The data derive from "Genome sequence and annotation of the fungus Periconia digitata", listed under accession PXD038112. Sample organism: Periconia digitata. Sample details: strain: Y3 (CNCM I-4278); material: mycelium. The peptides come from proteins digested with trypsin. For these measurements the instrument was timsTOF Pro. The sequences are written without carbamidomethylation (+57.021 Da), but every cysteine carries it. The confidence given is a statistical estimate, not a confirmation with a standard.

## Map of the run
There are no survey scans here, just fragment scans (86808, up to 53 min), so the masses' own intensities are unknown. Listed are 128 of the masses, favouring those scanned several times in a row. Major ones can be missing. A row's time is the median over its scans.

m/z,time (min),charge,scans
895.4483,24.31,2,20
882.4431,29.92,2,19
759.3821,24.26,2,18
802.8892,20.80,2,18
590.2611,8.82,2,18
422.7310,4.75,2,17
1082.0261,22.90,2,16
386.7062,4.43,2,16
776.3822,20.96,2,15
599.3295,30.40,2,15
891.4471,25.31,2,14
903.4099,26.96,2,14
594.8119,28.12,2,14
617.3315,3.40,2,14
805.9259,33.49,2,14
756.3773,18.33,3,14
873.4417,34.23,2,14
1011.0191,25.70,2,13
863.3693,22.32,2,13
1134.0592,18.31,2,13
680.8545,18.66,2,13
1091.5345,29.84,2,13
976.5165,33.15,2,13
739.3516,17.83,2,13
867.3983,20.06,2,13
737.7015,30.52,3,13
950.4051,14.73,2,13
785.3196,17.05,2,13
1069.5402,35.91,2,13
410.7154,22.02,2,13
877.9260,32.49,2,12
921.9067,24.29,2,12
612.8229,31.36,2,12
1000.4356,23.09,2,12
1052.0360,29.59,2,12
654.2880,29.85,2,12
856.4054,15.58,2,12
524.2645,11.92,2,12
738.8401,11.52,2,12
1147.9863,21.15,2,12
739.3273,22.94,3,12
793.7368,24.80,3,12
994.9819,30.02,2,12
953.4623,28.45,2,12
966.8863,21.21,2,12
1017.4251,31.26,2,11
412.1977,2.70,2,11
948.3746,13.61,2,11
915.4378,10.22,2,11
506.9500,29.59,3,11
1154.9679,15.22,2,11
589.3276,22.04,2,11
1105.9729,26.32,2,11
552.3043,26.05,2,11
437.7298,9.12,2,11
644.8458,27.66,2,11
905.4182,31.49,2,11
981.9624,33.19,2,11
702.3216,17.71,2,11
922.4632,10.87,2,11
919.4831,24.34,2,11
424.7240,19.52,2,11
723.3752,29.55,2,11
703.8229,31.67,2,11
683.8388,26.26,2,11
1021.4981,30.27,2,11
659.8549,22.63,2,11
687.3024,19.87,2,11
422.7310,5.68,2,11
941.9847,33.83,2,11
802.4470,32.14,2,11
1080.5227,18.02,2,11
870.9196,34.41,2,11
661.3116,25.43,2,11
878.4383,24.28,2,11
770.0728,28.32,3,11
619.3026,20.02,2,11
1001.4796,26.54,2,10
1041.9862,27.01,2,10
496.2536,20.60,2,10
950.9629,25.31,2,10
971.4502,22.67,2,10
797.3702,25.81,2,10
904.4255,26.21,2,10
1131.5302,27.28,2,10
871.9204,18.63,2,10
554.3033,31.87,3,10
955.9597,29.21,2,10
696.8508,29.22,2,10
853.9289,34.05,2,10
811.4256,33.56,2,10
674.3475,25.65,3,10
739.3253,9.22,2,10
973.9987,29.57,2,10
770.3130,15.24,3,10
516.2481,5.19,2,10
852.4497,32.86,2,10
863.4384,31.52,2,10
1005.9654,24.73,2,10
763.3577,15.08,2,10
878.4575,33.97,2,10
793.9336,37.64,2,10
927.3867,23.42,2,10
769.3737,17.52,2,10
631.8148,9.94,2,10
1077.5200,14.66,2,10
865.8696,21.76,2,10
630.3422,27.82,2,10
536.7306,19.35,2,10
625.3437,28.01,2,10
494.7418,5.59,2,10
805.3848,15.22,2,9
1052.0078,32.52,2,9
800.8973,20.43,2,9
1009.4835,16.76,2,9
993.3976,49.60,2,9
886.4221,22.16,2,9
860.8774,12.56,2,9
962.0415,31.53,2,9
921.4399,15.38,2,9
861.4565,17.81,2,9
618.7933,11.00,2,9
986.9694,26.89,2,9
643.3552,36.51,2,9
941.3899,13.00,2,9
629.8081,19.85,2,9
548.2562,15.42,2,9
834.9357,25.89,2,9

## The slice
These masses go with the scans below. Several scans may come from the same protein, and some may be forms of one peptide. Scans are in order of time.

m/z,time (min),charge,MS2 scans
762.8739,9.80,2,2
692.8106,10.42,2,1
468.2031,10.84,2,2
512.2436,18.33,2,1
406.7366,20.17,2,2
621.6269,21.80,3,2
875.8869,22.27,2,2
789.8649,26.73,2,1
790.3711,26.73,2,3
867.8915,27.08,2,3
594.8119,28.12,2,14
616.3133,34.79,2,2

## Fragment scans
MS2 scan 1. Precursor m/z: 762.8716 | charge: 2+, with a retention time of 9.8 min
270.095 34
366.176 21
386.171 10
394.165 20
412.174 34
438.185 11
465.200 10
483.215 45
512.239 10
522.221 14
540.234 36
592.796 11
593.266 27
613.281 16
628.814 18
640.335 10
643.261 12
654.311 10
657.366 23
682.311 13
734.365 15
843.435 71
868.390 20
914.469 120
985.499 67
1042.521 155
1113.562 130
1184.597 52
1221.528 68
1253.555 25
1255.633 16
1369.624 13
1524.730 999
Matched peaks: b5-H2O = 394.17; b6-H2O = 465.20; b6 = 483.22; b7-H2O = 522.22; b7 = 540.23; y13++ = 592.80; b8-H2O = 593.27; y6-NH3 = 640.34; y6 = 657.37; b9 = 682.31; y16++ = 734.37; y8 = 843.44; b11 = 868.39; y9 = 914.47; y10 = 985.50; y11 = 1042.52; y12 = 1113.56; y13 = 1184.60; b15 = 1253.56; y14 = 1255.63; precursor = 1524.73
Peptide candidates:
#1 GPDAAAGAAGEDAAKPR	0.99
From: DASH complex subunit DUO1 (PDIGIT_LOCUS13275, A0A9W4UQ92)

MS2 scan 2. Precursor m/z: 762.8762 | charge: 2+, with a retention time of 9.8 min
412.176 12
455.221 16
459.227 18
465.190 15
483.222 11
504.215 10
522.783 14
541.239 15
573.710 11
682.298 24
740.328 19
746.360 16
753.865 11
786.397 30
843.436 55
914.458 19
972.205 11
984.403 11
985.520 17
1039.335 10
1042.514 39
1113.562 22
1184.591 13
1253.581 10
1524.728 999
The same precursor as scan 1 and at about the same time. The peaks in common include that scan's b9, b15, y8, y9, y10, y11, y12 and y13.
Matched peaks: b5 = 412.18; a6 = 455.22; b6 = 483.22; b9 = 682.30; precursor-H2O++ = 753.87; y7 = 786.40; y8 = 843.44; y9 = 914.46; y10 = 985.52; y11 = 1042.51; y12 = 1113.56; y13 = 1184.59; b15 = 1253.58; precursor = 1524.73
Peptide candidates:
#1 GPDAAAGAAGEDAAKPR	0.90
From: DASH complex subunit DUO1 (PDIGIT_LOCUS13275, A0A9W4UQ92)

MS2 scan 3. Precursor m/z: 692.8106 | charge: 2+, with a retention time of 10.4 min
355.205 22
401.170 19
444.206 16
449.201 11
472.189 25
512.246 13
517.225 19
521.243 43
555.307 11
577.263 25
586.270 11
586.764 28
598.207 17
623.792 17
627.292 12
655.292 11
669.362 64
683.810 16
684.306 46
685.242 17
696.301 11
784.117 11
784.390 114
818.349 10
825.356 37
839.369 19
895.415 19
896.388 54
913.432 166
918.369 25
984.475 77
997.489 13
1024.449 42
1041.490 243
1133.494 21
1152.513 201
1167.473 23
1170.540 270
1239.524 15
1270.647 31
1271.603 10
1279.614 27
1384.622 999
Matched peaks: y3 = 355.21; b4 = 401.17; y10-H2O++ = 512.25; y10++ = 521.24; y11-NH3++ = 577.26; y6 = 669.36; precursor-H2O++ = 683.81; precursor-NH3++ = 684.31; y7 = 784.39; y8-H2O = 895.42; y8-NH3 = 896.39; y8 = 913.43; y9 = 984.48; y10-NH3 = 1024.45; y10 = 1041.49; y11-H2O = 1152.51; b11 = 1167.47; y11 = 1170.54; precursor = 1384.62
Peptide candidates:
#1 DVEGAEDNSLHAK	0.99
From: GABA permease (PDIGIT_LOCUS3993, A0A9W4U7Y1)

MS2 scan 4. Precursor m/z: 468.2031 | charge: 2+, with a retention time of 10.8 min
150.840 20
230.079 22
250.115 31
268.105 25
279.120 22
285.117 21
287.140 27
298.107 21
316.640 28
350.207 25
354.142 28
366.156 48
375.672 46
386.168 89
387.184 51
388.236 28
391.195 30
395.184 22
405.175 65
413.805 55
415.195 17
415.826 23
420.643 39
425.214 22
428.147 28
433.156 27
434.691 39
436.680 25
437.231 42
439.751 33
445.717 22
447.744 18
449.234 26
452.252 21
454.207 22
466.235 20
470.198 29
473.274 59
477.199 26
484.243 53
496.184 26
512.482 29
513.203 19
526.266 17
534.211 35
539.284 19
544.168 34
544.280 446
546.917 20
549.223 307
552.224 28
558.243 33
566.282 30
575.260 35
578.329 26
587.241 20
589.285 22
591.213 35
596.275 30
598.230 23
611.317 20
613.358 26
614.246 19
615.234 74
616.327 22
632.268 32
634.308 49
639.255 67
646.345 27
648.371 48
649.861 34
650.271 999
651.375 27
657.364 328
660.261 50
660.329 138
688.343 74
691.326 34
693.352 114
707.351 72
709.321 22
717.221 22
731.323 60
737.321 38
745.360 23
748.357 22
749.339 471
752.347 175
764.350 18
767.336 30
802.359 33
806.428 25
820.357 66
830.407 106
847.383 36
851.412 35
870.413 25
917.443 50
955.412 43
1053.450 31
Matched peaks: -
Peptide candidates: unassigned

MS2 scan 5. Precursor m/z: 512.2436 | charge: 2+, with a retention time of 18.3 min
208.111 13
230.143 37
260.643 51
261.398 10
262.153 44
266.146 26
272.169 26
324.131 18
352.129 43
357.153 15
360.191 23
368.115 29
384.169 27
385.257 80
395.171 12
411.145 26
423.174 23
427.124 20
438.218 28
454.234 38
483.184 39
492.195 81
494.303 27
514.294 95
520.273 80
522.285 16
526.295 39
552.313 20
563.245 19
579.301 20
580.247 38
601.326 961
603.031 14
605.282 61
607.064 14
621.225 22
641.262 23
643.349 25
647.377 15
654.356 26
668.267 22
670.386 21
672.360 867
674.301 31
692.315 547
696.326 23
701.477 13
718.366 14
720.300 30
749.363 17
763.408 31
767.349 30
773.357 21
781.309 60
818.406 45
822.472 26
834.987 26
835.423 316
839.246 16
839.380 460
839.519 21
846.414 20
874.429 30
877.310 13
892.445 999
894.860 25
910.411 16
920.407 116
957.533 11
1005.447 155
Matched peaks: y2 = 272.17; a3 = 324.13; b3 = 352.13; y3 = 385.26; y8-NH3++ = 438.22; y4 = 514.29; y5 = 601.33; b6-H2O = 621.23; y6-H2O = 654.36; y6 = 672.36; y7-NH3 = 818.41; y7 = 835.42; y8-H2O = 874.43; y8 = 892.45
Peptide candidates:
#1 MGYASELPR	0.99
From: GABA permease (PDIGIT_LOCUS3993, A0A9W4U7Y1)

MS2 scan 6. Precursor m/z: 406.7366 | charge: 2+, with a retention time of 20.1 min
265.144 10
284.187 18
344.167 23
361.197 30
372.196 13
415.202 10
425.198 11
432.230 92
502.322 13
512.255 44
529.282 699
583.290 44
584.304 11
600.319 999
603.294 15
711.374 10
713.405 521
Matched peaks: y4++ = 265.14; y2-NH3 = 344.17; y2 = 361.20; y3-NH3 = 415.20; y3 = 432.23; y4-NH3 = 512.26; y4 = 529.28; y5-NH3 = 583.29; y5 = 600.32; y6 = 713.41
Peptide candidates:
#1 VLAPAWR	0.99
From: Copper acquisition factor BIM1-like domain-containing protein (PDIGIT_LOCUS4944, A0A9W4XNT1)

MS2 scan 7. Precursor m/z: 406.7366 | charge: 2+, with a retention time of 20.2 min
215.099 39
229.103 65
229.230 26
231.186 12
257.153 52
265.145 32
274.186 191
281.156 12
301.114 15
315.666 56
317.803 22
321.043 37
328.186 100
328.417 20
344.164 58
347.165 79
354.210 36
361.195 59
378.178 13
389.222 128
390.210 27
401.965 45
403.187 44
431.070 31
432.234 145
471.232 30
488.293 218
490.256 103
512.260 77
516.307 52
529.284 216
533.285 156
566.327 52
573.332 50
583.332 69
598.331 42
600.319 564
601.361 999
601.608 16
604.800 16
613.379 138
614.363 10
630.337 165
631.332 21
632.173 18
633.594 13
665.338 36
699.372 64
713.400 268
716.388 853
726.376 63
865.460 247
Same precursor as scan 6 and at about the same time. Shared peaks include scan 6's y2, y3, y4, y4++, y5 and y6.
Matched peaks: y4++ = 265.15; y2 = 361.20; y3 = 432.23; y4-NH3 = 512.26; y4 = 529.28; y5 = 600.32; y6 = 713.40
Peptide candidates:
#1 VLAPAWR	0.99
From: Copper acquisition factor BIM1-like domain-containing protein (PDIGIT_LOCUS4944, A0A9W4XNT1)

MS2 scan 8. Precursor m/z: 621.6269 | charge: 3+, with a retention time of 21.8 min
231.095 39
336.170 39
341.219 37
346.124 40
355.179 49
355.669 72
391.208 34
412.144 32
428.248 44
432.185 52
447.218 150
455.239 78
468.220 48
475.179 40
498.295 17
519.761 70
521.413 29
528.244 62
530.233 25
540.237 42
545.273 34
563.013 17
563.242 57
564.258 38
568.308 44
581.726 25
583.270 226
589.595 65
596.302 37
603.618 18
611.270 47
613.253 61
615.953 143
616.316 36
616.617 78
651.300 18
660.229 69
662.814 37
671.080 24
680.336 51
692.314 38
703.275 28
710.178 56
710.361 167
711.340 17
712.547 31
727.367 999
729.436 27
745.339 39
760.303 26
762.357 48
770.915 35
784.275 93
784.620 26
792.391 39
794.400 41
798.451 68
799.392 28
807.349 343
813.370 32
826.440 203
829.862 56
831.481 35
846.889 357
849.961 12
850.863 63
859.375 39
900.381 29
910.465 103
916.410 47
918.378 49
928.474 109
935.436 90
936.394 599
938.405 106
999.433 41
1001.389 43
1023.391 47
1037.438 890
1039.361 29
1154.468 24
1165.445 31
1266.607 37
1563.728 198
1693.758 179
Matched peaks: TE internal = 231.10; TED internal = 346.12; b7-H2O++ = 355.18; b4 = 428.25; y4-H2O = 432.19; b9-H2O++ = 455.24; b10-H2O++ = 519.76; y5-H2O = 545.27; b6-NH3 = 596.30; precursor-NH3+++ = 615.95; b7 = 727.37; y7 = 807.35; b8 = 826.44; y16-NH3++ = 859.38; b9-NH3 = 910.47; y8-H2O = 918.38; y8 = 936.39; y9 = 1037.44
Peptide candidates:
#1 KGLEANNVTEDELDGMK	0.90
From: Copper acquisition factor BIM1-like domain-containing protein (PDIGIT_LOCUS4944, A0A9W4XNT1)

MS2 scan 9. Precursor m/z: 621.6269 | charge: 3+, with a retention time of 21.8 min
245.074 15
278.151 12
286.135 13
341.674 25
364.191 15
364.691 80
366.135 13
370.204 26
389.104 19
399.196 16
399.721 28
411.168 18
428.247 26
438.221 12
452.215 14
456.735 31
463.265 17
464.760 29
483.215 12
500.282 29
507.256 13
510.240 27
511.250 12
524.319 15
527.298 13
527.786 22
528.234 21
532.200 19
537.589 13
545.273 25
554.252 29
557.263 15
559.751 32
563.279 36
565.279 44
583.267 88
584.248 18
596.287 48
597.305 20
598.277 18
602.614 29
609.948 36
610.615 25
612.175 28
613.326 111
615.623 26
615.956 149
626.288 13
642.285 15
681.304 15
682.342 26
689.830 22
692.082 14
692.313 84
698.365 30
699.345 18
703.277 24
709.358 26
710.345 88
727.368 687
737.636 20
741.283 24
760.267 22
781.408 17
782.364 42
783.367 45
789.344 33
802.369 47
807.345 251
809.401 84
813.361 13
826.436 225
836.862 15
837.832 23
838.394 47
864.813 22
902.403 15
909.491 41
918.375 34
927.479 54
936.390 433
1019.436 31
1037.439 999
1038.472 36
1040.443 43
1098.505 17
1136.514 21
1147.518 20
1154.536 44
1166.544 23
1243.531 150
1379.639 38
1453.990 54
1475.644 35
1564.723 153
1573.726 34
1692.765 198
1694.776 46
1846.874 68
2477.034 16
Same precursor as scan 8 and at about the same time. The peaks in common include scan 8's b4, b7, b8, y7, y8 and y9.
Matched peaks: ED internal = 245.07; y2 = 278.15; LDG internal = 286.14; b7++ = 364.19; ANNV internal = 399.20; b4 = 428.25; y5-H2O = 545.27; y10-H2O++ = 559.75; y5 = 563.28; b6 = 613.33; precursor-H2O+++ = 615.62; precursor-NH3+++ = 615.96; b12-NH3++ = 642.29; b7-H2O = 709.36; b7-NH3 = 710.35; b7 = 727.37; y7-H2O = 789.34; y7 = 807.35; b8 = 826.44; y8-H2O = 918.38; b9 = 927.48; y8 = 936.39; y9-H2O = 1019.44; y9 = 1037.44; y10 = 1136.51
Peptide candidates:
#1 KGLEANNVTEDELDGMK	0.99
From: Copper acquisition factor BIM1-like domain-containing protein (PDIGIT_LOCUS4944, A0A9W4XNT1)

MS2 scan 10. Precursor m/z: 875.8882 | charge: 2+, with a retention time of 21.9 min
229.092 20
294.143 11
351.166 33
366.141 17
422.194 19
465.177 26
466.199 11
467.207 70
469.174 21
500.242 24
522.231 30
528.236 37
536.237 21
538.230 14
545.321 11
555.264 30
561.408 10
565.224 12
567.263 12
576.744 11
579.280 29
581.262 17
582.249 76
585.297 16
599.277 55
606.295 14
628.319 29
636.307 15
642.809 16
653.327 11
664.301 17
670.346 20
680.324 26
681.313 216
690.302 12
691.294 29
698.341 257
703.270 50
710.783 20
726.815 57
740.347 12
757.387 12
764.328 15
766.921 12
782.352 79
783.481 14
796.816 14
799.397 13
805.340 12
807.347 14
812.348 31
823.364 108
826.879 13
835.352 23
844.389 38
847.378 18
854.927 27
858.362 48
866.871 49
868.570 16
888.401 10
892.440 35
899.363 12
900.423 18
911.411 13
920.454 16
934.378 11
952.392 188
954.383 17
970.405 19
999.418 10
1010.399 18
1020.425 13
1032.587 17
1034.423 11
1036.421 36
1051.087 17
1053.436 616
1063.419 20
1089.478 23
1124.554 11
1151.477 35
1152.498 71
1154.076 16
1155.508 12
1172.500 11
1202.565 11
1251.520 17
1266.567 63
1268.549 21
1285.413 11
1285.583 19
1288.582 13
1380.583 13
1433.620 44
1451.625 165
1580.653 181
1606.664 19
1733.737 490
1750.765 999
Matched peaks: NN internal = 229.09; y2 = 294.14; y3 = 351.17; y4 = 466.20; y10++ = 576.74; y5 = 579.28; b6-H2O = 581.26; b6-NH3 = 582.25; b6 = 599.28; a7 = 670.35; b7-H2O = 680.32; b7-NH3 = 681.31; y6-H2O = 690.30; y6-NH3 = 691.29; b7 = 698.34; b8-NH3 = 782.35; b8 = 799.40; y7-H2O = 805.34; y7 = 823.36; y15++ = 847.38; precursor-H2O++ = 866.87; b9-NH3 = 911.41; y8-H2O = 934.38; y8 = 952.39; y9-NH3 = 1036.42; y9 = 1053.44; y10 = 1152.50; b11 = 1172.50; y11 = 1266.57; b12-NH3 = 1268.55; b12 = 1285.58; y12 = 1380.58; y13-H2O = 1433.62; y13 = 1451.63; y14 = 1580.65; precursor = 1750.77
Peptide candidates:
#1 GLEANNVTEDELDGM(+15.99)K	0.99
From: Copper acquisition factor BIM1-like domain-containing protein (PDIGIT_LOCUS4944, A0A9W4XNT1)

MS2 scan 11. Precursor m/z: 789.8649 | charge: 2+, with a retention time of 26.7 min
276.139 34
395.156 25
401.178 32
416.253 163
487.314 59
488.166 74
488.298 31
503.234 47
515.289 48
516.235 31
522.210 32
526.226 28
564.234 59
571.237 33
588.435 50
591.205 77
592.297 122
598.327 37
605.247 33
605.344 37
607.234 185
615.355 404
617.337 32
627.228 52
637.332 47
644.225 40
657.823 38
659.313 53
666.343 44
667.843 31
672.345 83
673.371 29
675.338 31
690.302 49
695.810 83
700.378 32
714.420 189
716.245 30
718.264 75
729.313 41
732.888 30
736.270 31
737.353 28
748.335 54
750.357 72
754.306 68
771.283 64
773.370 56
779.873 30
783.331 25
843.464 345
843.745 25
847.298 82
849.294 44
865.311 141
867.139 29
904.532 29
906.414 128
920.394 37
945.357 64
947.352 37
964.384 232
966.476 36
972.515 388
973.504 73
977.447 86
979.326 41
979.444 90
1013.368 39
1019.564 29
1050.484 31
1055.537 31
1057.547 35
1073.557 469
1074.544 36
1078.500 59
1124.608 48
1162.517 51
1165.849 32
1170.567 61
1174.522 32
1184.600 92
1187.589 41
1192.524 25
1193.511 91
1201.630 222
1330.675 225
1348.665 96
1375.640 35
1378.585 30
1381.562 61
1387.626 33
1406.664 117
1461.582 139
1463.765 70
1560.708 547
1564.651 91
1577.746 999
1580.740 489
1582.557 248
Matched peaks: y3 = 416.25; b4-H2O = 488.17; y10-H2O++ = 592.30; y5-NH3 = 598.33; b5 = 607.23; y5 = 615.36; y11-NH3++ = 666.34; y6 = 714.42; b6-H2O = 718.26; b6 = 736.27; y7 = 843.46; b7-H2O = 847.30; b7 = 865.31; b8-NH3 = 947.35; b8 = 964.38; y8 = 972.52; y9-H2O = 1055.54; y9 = 1073.56; y10-NH3 = 1184.60; y10 = 1201.63; y11-H2O = 1330.68; y11 = 1348.67; b12-NH3 = 1387.63
Peptide candidates:
#1 DDFQTEEVQAQLR	0.99
From: Ankyrin repeat protein (PDIGIT_LOCUS948, A0A9W4U2M8)

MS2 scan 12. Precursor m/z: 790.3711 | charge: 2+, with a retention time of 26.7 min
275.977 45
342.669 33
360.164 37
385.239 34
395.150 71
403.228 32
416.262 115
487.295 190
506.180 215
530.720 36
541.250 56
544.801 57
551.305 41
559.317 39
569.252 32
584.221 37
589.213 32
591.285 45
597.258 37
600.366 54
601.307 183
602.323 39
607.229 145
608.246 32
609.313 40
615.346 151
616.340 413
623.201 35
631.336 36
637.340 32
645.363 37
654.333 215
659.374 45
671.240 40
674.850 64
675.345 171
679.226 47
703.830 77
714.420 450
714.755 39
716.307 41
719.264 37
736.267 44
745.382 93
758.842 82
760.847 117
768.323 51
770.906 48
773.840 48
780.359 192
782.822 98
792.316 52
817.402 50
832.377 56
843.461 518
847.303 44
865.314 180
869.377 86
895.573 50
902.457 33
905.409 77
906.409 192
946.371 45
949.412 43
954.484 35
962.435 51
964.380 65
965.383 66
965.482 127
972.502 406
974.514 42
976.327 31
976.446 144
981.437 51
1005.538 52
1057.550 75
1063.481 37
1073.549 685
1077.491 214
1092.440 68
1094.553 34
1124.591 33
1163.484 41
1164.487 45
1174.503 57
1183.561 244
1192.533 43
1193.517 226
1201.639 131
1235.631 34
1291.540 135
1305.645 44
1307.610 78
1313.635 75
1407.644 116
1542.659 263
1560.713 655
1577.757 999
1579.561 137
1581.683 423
Matched peaks: y3 = 416.26; y4 = 487.30; b4 = 506.18; b5-H2O = 589.21; y10++ = 601.31; b5 = 607.23; y5 = 615.35; y11++ = 674.85; y6 = 714.42; b6 = 736.27; y7 = 843.46; b7-H2O = 847.30; b7 = 865.31; b8-H2O = 946.37; y8-H2O = 954.48; b8 = 964.38; b8 isotope = 965.38; y8 = 972.50; y9 = 1073.55; b9 = 1092.44; b10 = 1163.48; b10 isotope = 1164.49; b11 = 1291.54
Peptide candidates:
#1 DDFQTEEVQAQLR selected as M+1	0.99
From: Ankyrin repeat protein (PDIGIT_LOCUS948, A0A9W4U2M8)

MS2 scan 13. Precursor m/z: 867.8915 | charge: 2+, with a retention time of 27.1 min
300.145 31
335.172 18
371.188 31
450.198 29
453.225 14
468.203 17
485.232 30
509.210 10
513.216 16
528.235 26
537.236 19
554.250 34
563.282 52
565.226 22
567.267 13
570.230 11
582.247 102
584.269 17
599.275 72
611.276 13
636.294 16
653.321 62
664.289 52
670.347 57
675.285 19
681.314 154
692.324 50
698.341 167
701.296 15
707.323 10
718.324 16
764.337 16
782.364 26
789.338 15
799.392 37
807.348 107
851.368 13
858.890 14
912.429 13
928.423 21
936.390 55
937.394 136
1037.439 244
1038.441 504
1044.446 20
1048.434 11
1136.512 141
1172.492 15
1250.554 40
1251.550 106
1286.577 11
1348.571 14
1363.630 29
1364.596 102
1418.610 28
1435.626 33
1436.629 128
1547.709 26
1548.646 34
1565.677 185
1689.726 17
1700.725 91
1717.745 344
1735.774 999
Against scan 10, this peptide measures about 15.99 Da lighter. The peaks in common include scan 10's b6, b7, b8 and b11. Shifted by that mass: that scan's y3 to 335.17, y4 to 450.20, y5 to 563.28, y8 to 936.39, y9 to 1037.44.
Matched peaks: y3 = 335.17; b4 = 371.19; y4 = 450.20; b5-NH3 = 468.20; b5 = 485.23; y5 = 563.28; b6-NH3 = 582.25; b6 = 599.28; a7 = 670.35; b7-NH3 = 681.31; y6 = 692.32; b7 = 698.34; y13++ = 718.32; b8-NH3 = 782.36; y7-H2O = 789.34; b8 = 799.39; y7 = 807.35; precursor-H2O++ = 858.89; b9 = 928.42; y8 = 936.39; y9 = 1037.44; y10 = 1136.51; b11 = 1172.49; y11 = 1250.55; y12 = 1364.60; y13-NH3 = 1418.61; y13 = 1435.63
Peptide candidates:
#1 GLEANNVTEDELDGMK	0.99
From: Copper acquisition factor BIM1-like domain-containing protein (PDIGIT_LOCUS4944, A0A9W4XNT1)

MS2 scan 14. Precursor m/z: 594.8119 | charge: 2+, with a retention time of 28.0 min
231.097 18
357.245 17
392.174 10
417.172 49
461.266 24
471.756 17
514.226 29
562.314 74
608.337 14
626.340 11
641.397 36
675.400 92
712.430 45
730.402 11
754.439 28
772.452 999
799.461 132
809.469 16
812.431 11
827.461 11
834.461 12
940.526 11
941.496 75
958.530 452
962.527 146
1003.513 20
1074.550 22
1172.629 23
Matched peaks: b2 = 231.10; b3 = 417.17; y5 = 461.27; b4 = 514.23; y6 = 562.31; y7 = 675.40; y8-H2O = 754.44; y8 = 772.45; y9-H2O = 940.53; y9-NH3 = 941.50; y9 = 958.53
Peptide candidates:
#1 TEWPLTGGSIK	0.99
From: Copper acquisition factor BIM1-like domain-containing protein (PDIGIT_LOCUS4944, A0A9W4XNT1)

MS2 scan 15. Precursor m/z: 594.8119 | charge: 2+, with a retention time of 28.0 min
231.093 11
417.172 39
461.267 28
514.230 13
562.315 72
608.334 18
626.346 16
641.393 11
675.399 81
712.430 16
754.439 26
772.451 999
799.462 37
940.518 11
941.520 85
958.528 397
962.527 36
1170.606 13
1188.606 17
The same precursor as scan 14 and at about the same time. The peaks in common include scan 14's b2, b3, b4, y5, y6, y7, y8 and y9.
Matched peaks: b2 = 231.09; b3 = 417.17; y5 = 461.27; b4 = 514.23; y6 = 562.32; y7 = 675.40; y8-H2O = 754.44; y8 = 772.45; y9-H2O = 940.52; y9 = 958.53
Peptide candidates:
#1 TEWPLTGGSIK	0.99
From: Copper acquisition factor BIM1-like domain-containing protein (PDIGIT_LOCUS4944, A0A9W4XNT1)

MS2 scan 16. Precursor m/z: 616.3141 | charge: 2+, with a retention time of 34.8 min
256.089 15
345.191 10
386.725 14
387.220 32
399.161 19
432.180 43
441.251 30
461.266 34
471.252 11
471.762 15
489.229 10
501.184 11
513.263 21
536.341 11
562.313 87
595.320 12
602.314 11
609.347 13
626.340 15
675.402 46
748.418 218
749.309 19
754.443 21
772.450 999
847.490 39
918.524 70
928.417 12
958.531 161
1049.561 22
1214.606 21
Compared with scan 14, the neutral mass is about 43.00 Da heavier. Shared peaks include that scan's y5, y6, y7, y8 and y9.
Matched peaks: b2-H2O = 256.09; y8++ = 386.73; y4-NH3 = 387.22; a3 = 432.18; y5 = 461.27; y9-NH3++ = 471.25; PLTGGS internal = 513.26; y6 = 562.31; y7 = 675.40; y8-H2O = 754.44; y8 = 772.45; y9 = 958.53
Peptide candidates:
#1 (+43.01)-TEWPLTGGSIK	0.85
From: Copper acquisition factor BIM1-like domain-containing protein (PDIGIT_LOCUS4944, A0A9W4XNT1)

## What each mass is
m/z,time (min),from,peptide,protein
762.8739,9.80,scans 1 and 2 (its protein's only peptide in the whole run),GPDAAAGAAGEDAAKPR,DASH complex subunit DUO1 (A0A9W4UQ92) (rests on one peptide)
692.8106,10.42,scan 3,DVEGAEDNSLHAK,GABA permease (A0A9W4U7Y1)
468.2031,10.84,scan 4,unassigned,-
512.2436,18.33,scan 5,MGYASELPR,GABA permease (A0A9W4U7Y1)
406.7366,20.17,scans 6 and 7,VLAPAWR,Copper acquisition factor BIM1-like domain-containing protein (A0A9W4XNT1)
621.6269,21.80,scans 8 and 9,KGLEANNVTEDELDGMK,Copper acquisition factor BIM1-like domain-containing protein (A0A9W4XNT1)
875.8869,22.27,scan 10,GLEANNVTEDELDGM(+15.99)K,Copper acquisition factor BIM1-like domain-containing protein (A0A9W4XNT1)
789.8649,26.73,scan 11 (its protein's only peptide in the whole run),DDFQTEEVQAQLR,Ankyrin repeat protein (A0A9W4U2M8) (rests on one peptide)
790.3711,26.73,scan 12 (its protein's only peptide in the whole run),DDFQTEEVQAQLR selected as M+1,Ankyrin repeat protein (A0A9W4U2M8) (rests on one peptide)
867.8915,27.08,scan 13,GLEANNVTEDELDGMK,Copper acquisition factor BIM1-like domain-containing protein (A0A9W4XNT1)
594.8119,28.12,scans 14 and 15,TEWPLTGGSIK,Copper acquisition factor BIM1-like domain-containing protein (A0A9W4XNT1)
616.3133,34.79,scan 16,(+43.01)-TEWPLTGGSIK,Copper acquisition factor BIM1-like domain-containing protein (A0A9W4XNT1)

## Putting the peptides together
- Scans 3 and 5: 2 peptides of GABA permease (PDIGIT_LOCUS3993, A0A9W4U7Y1). These scans cover residues 26-34 and 521-533 of its 540 residues.
- Scans 6, 7, 8, 9, 10, 13, 14, 15 and 16: 4 peptides of Copper acquisition factor BIM1-like domain-containing protein (PDIGIT_LOCUS4944, A0A9W4XNT1). These scans cover residues 22-28, 59-69 and 120-136 of its 223 residues.